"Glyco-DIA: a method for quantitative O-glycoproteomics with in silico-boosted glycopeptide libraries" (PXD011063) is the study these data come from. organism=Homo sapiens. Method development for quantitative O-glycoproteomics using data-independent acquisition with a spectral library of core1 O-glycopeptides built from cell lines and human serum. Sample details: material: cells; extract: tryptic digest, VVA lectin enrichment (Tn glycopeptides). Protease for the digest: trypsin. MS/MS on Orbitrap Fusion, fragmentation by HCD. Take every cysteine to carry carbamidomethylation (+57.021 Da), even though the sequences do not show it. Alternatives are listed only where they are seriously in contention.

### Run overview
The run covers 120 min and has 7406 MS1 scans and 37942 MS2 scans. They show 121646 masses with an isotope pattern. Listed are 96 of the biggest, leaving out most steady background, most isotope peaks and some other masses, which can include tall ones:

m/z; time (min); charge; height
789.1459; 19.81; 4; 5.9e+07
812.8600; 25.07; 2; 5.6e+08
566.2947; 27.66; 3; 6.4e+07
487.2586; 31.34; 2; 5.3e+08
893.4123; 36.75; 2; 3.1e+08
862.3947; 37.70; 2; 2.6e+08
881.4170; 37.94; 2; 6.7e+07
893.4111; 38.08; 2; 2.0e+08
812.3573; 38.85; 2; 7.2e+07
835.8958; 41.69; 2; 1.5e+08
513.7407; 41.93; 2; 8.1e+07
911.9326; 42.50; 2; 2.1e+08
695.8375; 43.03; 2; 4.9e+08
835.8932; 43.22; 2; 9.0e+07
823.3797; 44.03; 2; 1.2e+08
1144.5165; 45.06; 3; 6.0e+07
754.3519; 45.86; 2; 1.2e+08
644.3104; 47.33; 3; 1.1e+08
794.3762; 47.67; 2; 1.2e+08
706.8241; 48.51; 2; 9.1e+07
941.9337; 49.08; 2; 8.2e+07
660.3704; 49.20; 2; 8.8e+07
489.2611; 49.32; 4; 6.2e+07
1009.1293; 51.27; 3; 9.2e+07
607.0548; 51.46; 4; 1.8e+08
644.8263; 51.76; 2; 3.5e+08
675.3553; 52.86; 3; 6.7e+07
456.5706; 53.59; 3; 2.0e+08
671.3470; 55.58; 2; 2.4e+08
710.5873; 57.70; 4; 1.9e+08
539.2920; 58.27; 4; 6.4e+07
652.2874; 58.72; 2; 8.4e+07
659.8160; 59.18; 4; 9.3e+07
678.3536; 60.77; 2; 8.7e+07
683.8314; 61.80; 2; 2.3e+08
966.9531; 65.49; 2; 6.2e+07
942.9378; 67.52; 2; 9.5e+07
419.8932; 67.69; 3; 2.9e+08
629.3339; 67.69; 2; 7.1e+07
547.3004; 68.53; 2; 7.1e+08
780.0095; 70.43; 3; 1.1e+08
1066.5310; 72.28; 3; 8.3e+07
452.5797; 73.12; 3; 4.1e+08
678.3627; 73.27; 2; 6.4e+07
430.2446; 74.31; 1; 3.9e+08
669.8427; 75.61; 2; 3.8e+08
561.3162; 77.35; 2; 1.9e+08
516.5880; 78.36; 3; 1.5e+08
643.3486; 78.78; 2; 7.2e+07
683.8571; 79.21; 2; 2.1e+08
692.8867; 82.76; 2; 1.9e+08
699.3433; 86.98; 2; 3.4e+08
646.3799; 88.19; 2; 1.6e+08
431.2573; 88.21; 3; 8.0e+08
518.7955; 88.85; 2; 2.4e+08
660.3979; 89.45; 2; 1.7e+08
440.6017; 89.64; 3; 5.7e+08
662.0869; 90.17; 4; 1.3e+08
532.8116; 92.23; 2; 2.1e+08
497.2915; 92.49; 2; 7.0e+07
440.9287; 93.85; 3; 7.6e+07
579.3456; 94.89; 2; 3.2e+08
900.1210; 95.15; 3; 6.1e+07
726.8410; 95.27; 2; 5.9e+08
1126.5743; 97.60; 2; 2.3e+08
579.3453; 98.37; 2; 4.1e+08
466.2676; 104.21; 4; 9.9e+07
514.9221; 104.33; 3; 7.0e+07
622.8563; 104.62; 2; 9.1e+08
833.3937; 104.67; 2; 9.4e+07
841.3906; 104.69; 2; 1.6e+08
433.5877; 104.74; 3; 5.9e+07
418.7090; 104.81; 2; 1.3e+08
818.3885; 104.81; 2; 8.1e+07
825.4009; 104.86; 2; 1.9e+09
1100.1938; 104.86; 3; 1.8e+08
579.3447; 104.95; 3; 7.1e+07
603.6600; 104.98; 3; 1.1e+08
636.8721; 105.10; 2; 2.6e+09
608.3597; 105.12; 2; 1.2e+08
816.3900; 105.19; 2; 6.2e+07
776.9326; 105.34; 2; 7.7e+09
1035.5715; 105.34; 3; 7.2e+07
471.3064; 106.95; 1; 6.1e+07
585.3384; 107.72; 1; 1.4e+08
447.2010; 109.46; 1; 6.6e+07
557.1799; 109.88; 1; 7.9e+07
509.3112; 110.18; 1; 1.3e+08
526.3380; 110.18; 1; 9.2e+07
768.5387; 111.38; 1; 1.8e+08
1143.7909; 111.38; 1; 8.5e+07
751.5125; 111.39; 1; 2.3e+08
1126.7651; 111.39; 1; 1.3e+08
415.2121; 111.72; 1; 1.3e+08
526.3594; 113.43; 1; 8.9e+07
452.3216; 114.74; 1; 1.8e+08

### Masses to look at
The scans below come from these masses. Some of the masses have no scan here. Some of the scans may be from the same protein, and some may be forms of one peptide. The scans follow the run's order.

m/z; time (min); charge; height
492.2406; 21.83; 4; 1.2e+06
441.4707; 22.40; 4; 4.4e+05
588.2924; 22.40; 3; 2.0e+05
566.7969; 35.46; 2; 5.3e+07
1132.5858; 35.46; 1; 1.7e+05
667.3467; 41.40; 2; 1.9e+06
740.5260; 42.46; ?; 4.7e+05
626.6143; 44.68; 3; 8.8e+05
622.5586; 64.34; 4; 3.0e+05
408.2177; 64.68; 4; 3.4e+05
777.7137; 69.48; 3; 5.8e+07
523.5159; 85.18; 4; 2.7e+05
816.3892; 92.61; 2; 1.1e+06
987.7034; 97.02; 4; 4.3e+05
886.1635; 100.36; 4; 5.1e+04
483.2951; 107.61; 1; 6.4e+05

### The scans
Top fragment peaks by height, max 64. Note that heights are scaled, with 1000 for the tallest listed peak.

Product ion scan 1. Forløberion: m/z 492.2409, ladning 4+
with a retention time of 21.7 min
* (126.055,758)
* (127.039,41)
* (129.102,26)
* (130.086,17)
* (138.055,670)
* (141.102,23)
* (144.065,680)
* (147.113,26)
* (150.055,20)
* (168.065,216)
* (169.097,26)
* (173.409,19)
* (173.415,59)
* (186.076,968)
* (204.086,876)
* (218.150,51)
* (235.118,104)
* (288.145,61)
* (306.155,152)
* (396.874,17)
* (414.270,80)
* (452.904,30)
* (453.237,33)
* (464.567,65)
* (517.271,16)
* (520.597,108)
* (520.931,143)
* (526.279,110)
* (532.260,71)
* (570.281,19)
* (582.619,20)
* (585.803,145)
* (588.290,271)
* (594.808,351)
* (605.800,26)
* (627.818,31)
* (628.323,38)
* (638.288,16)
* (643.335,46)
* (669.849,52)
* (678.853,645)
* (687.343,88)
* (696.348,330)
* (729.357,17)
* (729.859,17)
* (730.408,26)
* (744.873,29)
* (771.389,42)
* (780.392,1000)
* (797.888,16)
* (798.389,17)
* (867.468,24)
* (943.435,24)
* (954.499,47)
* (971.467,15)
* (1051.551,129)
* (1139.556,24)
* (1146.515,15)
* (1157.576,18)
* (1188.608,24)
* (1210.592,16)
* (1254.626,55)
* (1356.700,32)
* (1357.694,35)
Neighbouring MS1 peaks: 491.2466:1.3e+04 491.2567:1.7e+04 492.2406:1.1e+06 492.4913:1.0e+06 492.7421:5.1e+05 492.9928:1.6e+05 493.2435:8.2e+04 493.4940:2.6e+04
Proposed peptide: APHPSHTSQPVAK with O-linked sugar of composition HexNAc3 (+609.238 Da) (unlocalised)
ID confidence: 90%
From: Agrin (AGRN, O00468)
Peak assignments:
y1	147.113
y2	218.150
y4	414.270
y7	730.408
y8	867.468
y9	954.499
y10	1051.551
y10^2+	526.279
y11	1188.608
y11^2+	594.808
y11^3+	396.874
y12^2+	643.335
b2	169.097
b3	306.155
b9	943.435
b11	1139.556
b11^2+	570.281
b12	1210.592
b12^2+	605.800
y1-H2O	129.102
y1-NH3	130.086
y10-H2O^2+	517.271
y11-H2O^2+	585.803
b3-H2O	288.145
a2	141.102
oxonium HexNAc fragment	138.055
oxonium HexNAc fragment	144.065
oxonium HexNAc-2H2O	168.065
oxonium HexNAc-H2O	186.076
oxonium HexNAc	204.086
Y0^3+	452.904
Y1^3+	520.597
Y0^2+	678.853
Y1^2+	780.392
Y0	1356.700
PH internal	235.118
PSHTSQ internal	638.288
Y0^3+ iso1	453.237
Y1^3+ iso1	520.931
Y0 iso1	1357.694

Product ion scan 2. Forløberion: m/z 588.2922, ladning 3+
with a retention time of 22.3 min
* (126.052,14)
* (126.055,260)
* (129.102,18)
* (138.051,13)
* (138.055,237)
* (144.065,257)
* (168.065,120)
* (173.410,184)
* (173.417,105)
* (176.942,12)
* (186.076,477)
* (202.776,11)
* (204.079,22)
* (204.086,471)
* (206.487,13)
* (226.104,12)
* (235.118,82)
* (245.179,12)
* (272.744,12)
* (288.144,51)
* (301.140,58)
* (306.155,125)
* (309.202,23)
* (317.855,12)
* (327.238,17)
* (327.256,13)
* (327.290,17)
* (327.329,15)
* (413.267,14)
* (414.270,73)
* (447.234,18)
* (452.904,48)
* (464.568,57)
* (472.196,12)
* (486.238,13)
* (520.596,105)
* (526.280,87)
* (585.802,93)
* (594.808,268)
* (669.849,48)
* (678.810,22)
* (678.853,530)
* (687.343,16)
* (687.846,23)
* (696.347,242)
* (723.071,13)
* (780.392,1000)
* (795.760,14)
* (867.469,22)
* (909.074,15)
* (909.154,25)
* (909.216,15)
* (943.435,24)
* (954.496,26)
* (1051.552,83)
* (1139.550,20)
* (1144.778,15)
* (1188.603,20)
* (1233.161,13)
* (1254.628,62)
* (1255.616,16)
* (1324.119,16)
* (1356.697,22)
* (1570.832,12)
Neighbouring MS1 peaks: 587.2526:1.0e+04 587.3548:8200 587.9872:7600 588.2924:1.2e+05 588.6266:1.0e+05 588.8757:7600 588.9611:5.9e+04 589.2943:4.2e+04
Proposed peptide: APHPSHTSQPVAK with O-linked sugar of composition HexNAc2 (+406.159 Da) (unlocalised)
ID confidence: 90%
From: Agrin (AGRN, O00468)
Peak assignments:
y4	414.270
y8	867.469
y9	954.496
y10	1051.552
y10^2+	526.280
y11	1188.603
y11^2+	594.808
b3	306.155
b9	943.435
b11	1139.550
y1-H2O	129.102
y11-H2O^2+	585.802
b3-H2O	288.144
oxonium HexNAc fragment	138.055
oxonium HexNAc fragment	144.065
oxonium HexNAc-2H2O	168.065
oxonium HexNAc-H2O	186.076
oxonium HexNAc	204.086
Y0^3+	452.904
Y1^3+	520.596
Y0^2+	678.853
Y1^2+	780.392
Y0	1356.697
PH internal	235.118

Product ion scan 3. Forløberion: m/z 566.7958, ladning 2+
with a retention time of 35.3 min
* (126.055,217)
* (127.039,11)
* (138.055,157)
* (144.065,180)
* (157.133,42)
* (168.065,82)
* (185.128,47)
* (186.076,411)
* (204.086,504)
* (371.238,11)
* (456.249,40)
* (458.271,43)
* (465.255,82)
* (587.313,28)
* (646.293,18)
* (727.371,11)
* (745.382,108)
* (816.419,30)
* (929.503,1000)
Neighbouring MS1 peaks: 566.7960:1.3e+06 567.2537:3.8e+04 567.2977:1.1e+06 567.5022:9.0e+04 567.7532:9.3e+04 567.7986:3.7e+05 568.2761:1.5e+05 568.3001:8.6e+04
Proposed peptide: LAGTESPVR, carrying O-linked sugar of composition HexNAc1 (+203.079 Da) at an undetermined site
ID confidence: 90%
From: Transferrin receptor protein 1 (TFRC, P02786)
Peak assignments:
y3	371.238
y4	458.271
y5	587.313
y7	745.382
y8	816.419
b2	185.128
y7-H2O	727.371
a2	157.133
oxonium HexNAc fragment	138.055
oxonium HexNAc fragment	144.065
oxonium HexNAc-2H2O	168.065
oxonium HexNAc-H2O	186.076
oxonium HexNAc	204.086
Y0^2+	465.255
Y0	929.503

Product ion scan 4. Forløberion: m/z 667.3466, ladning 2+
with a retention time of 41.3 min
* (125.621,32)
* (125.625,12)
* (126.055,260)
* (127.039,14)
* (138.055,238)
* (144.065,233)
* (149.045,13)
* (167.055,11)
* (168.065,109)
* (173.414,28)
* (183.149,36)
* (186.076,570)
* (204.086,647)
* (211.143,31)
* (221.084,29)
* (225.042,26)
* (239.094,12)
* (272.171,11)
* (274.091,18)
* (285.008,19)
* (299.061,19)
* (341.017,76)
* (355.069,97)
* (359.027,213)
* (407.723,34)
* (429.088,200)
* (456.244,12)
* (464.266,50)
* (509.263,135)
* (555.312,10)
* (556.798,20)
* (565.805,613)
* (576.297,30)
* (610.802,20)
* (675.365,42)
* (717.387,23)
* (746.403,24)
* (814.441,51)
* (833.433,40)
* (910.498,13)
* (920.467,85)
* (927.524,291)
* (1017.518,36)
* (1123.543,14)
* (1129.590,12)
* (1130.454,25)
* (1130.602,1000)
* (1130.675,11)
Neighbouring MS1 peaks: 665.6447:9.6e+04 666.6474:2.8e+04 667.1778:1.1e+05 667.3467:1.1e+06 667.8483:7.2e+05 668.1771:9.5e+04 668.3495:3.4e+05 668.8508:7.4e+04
Proposed peptide: LPSSAVTPR and O-linked sugar of composition HexNAc2 (+406.159 Da), position not fixed by the fragments
ID confidence: 90%
From: Agrin (AGRN, O00468)
Peak assignments:
y2	272.171
y7	717.387
y8	814.441
y8^2+	407.723
b2	211.143
b5	456.244
b6	555.312
a2	183.149
oxonium HexNAc fragment	138.055
oxonium HexNAc fragment	144.065
oxonium HexNAc-2H2O	168.065
oxonium HexNAc-H2O	186.076
oxonium HexNAc	204.086
Y0^2+	464.266
Y1^2+	565.805
Y0	927.524
Y1	1130.602

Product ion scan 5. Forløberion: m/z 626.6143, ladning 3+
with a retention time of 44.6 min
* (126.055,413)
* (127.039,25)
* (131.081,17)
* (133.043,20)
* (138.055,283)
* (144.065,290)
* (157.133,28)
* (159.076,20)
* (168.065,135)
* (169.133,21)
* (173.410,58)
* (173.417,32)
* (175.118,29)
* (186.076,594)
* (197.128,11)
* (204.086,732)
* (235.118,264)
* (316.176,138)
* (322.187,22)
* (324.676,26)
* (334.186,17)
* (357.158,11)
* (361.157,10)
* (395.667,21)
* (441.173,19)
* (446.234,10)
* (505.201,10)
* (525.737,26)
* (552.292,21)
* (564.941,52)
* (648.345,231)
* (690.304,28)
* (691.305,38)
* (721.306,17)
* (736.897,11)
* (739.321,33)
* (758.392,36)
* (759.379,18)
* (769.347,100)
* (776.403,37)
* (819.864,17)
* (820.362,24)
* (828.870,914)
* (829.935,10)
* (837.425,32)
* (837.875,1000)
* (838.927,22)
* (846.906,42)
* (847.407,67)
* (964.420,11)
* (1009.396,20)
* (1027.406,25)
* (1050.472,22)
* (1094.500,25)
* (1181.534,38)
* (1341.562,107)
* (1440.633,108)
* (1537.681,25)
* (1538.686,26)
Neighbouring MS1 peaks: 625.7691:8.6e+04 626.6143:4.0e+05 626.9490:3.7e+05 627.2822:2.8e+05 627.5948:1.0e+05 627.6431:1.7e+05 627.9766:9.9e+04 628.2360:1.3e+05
Proposed peptide: HPVCSGTCQPTQFR with O-linked sugar of composition HexNAc1 (+203.079 Da) (unlocalised)
ID confidence: 90%
From: Kunitz-type protease inhibitor 1 (SPINT1, O43278)
Peak assignments:
y1	175.118
y2	322.187
y5	648.345
y5^2+	324.676
y6	776.403
y9	1094.500
y10	1181.534
y11	1341.562
y12	1440.633
y13	1537.681
y13^2+	769.347
b2	235.118
b3	334.186
b7	739.321
b9	1027.406
y6-H2O	758.392
y6-NH3	759.379
b3-H2O	316.176
b7-H2O	721.306
b7-H2O^2+	361.157
b8-H2O^2+	441.173
b9-H2O	1009.396
b9-H2O^2+	505.201
oxonium HexNAc fragment	138.055
oxonium HexNAc fragment	144.065
oxonium HexNAc-2H2O	168.065
oxonium HexNAc-H2O	186.076
oxonium HexNAc	204.086
Y0^2+	837.875
GT-CO internal	131.081
GT internal	159.076
PV-CO internal	169.133
PV internal	197.128
PVC internal	357.158
imm. C(cam)	133.043
y13 iso1	1538.686

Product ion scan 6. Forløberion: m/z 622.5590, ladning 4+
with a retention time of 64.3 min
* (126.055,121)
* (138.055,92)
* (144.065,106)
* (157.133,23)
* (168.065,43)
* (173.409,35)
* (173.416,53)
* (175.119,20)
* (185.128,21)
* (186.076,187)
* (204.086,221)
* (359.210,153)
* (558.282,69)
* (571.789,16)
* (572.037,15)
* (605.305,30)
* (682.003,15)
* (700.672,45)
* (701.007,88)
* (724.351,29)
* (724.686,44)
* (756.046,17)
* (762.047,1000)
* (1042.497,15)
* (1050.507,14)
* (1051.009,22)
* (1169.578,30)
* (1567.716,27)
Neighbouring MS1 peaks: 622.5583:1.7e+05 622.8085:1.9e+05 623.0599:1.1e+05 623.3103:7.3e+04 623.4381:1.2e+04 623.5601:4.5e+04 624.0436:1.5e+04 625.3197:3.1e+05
Proposed peptide: unassigned

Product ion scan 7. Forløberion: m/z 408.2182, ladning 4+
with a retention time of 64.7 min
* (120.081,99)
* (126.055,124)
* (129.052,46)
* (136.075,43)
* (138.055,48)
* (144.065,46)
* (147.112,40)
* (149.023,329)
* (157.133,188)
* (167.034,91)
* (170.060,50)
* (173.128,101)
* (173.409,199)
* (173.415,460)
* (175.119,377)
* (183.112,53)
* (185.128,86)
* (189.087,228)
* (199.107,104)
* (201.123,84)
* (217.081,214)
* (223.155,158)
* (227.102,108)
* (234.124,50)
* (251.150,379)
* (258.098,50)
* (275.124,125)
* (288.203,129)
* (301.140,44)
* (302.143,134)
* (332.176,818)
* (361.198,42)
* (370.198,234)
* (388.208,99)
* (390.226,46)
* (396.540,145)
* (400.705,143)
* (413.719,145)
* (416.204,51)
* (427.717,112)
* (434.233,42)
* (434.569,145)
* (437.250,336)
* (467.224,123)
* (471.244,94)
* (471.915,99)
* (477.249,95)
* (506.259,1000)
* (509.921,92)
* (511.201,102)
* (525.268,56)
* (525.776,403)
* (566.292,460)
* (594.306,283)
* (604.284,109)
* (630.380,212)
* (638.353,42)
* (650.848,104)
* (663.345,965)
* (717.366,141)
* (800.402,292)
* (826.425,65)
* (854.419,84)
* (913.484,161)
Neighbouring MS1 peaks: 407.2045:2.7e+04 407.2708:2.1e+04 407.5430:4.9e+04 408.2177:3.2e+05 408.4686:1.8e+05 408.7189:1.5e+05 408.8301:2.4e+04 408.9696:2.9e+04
Proposed peptide: LSEIHHLHPEYVR
ID confidence: 99%
From: Zinc finger CCCH-type antiviral protein 1 (ZC3HAV1, Q7Z2W4)
Peak assignments:
y1	175.119
y3	437.250
y4	566.292
y5	663.345
y5^2+	332.176
y6	800.402
y6^2+	400.705
y7	913.484
y8^2+	525.776
y9^2+	594.306
y9^3+	396.540
y10^2+	650.848
y10^3+	434.233
y11^3+	477.249
y12^3+	506.259
b2	201.123
b6	717.366
b2-H2O	183.112
a2	173.128
SE-CO internal	189.087
PE-CO internal	199.107
SE internal	217.081
IH-CO internal	223.155
PE internal	227.102
IH internal	251.150
HH internal	275.124
IHH internal	388.208
SEIH internal	467.224
HHLH internal	525.268
imm. Y	136.075

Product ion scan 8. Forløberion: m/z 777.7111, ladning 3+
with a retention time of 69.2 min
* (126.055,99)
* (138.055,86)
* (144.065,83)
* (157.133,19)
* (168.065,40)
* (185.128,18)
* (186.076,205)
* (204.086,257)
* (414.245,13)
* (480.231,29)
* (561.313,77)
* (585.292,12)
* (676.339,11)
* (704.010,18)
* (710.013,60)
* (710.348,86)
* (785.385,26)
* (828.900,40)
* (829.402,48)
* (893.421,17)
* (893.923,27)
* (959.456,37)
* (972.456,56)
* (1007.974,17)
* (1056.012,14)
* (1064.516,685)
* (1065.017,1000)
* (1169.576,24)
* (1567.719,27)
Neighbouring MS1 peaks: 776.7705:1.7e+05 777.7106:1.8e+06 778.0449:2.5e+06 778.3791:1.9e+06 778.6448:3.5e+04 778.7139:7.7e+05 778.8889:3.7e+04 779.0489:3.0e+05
Proposed peptide: LAGTESPVREEPGEDFPAAR plus O-linked sugar of composition HexNAc1 (+203.079 Da), site not determined
ID confidence: 90%
From: Transferrin receptor protein 1 (TFRC, P02786)
Peak assignments:
y4	414.245
y5	561.313
y6	676.339
y9	959.456
y9^2+	480.231
y14^2+	785.385
y15^2+	828.900
y16^2+	893.421
y18^2+	972.456
y19^2+	1007.974
b2	185.128
b11	1169.576
b11^2+	585.292
b15	1567.719
a2	157.133
oxonium HexNAc fragment	138.055
oxonium HexNAc fragment	144.065
oxonium HexNAc-2H2O	168.065
oxonium HexNAc-H2O	186.076
oxonium HexNAc	204.086
Y0^3+	710.013
Y0^2+	1064.516
Y0^3+ iso1	710.348
y15^2+ iso1	829.402
y16^2+ iso1	893.923
Y0^2+ iso1	1065.017

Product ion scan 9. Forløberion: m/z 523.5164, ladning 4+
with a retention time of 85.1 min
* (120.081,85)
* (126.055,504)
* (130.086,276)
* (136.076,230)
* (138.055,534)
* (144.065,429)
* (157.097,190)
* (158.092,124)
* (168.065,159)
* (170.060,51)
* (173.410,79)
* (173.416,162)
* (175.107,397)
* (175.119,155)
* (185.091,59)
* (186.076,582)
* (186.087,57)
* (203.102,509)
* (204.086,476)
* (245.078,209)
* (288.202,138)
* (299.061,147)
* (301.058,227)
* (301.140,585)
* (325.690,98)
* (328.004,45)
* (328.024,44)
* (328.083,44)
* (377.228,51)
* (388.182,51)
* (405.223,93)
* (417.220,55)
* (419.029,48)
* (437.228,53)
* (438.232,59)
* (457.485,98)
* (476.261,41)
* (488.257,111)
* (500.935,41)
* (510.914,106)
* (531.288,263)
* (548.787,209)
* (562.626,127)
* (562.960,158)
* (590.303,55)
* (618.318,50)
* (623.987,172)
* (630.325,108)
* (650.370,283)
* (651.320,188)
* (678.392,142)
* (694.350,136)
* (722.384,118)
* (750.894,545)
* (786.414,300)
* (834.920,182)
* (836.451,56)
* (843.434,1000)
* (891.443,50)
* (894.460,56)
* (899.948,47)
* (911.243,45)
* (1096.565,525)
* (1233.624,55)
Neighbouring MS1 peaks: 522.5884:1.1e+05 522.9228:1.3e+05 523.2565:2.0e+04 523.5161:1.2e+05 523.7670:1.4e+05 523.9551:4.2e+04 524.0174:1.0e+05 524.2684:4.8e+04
Proposed peptide: no reliable match

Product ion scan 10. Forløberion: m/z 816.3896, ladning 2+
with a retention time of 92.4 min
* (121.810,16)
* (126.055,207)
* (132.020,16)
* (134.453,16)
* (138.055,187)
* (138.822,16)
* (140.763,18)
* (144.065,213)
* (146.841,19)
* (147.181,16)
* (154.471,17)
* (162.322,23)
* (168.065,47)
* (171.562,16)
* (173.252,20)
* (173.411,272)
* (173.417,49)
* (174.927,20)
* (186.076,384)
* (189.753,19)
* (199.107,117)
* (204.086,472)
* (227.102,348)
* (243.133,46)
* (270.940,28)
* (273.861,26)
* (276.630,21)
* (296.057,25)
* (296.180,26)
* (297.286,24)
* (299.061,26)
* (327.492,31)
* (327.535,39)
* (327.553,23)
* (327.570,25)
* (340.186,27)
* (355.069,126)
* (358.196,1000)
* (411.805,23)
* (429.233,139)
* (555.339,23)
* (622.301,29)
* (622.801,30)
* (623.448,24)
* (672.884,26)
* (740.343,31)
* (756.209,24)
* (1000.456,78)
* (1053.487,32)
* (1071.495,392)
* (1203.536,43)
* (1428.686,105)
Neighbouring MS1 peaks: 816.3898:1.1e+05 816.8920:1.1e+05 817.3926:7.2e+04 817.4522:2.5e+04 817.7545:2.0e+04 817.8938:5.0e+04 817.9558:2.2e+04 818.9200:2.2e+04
Proposed peptide: no confident match

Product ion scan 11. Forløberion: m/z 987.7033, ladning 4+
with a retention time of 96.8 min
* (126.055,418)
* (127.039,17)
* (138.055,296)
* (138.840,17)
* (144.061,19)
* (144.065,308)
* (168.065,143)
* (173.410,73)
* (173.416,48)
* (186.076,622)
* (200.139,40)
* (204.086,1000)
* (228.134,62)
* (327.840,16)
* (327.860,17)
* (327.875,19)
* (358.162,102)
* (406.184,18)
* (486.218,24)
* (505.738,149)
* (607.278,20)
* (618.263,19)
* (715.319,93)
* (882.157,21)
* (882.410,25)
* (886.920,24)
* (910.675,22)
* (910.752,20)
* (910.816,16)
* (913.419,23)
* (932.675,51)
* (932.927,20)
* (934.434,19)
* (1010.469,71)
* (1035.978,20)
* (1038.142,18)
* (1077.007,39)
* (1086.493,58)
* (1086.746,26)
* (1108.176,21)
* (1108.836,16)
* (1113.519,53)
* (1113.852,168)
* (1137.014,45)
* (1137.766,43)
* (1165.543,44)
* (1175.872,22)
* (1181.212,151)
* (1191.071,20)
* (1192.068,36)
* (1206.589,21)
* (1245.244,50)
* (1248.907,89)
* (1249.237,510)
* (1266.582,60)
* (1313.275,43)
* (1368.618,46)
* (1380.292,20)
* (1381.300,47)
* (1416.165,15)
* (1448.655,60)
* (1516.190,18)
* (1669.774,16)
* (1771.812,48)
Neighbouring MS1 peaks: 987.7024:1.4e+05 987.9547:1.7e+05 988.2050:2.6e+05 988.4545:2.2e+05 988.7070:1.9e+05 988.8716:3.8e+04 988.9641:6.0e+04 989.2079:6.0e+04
Proposed peptide: no peptide assigned

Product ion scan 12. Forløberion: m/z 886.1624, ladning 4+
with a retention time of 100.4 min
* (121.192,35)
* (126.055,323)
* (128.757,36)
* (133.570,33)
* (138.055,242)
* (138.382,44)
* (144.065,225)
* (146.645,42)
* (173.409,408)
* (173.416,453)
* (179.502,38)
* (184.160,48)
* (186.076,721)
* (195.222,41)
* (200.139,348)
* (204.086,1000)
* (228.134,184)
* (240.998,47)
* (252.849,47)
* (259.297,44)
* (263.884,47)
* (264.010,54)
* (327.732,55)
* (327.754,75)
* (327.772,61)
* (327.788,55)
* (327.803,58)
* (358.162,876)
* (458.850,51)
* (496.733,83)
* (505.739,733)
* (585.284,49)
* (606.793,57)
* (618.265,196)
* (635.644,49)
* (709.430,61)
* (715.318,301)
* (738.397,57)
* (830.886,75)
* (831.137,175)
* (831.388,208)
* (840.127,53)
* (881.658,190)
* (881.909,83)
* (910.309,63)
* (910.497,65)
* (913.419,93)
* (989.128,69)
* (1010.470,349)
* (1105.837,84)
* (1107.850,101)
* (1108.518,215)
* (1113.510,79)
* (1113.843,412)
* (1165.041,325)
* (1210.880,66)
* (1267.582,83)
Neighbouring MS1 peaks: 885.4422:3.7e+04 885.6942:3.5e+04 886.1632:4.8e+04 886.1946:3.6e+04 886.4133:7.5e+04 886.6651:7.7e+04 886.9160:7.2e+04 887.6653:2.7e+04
Proposed peptide: none found

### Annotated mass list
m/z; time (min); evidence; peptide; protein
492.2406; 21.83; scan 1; APHPSHTSQPVAK, carrying O-linked sugar of composition HexNAc3 (+609.238 Da) at an undetermined site; AGRN
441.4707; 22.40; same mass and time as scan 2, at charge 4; APHPSHTSQPVAK, carrying O-linked sugar of composition HexNAc2 (+406.159 Da) at an undetermined site; AGRN
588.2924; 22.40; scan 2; APHPSHTSQPVAK with O-linked sugar of composition HexNAc2 (+406.159 Da); the site is not settled; AGRN
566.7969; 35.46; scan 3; LAGTESPVR, carrying O-linked sugar of composition HexNAc1 (+203.079 Da) at an undetermined site; TFRC
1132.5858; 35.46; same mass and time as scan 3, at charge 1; LAGTESPVR, carrying O-linked sugar of composition HexNAc1 (+203.079 Da) at an undetermined site; TFRC
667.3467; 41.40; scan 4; LPSSAVTPR with O-linked sugar of composition HexNAc2 (+406.159 Da) (unlocalised); AGRN
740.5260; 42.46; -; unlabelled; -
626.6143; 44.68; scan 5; HPVCSGTCQPTQFR + O-linked sugar of composition HexNAc1 (+203.079 Da) (site open); SPINT1
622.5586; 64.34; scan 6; unlabelled; -
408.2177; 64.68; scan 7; LSEIHHLHPEYVR; ZC3HAV1
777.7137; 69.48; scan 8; LAGTESPVREEPGEDFPAAR, carrying O-linked sugar of composition HexNAc1 (+203.079 Da) at an undetermined site; TFRC
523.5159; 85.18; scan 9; unlabelled; -
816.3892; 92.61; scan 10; unlabelled; -
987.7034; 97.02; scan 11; unlabelled; -
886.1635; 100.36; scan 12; unlabelled; -
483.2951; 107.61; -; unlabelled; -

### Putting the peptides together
- Scans 1, 2 and 4: 2 peptides of Agrin (AGRN, O00468). These scans cover residues 1279-1300 of its 2068 residues.
- Scans 3 and 8: 2 peptides of Transferrin receptor protein 1 (TFRC, P02786). These scans cover residues 101-120 of its 760 residues.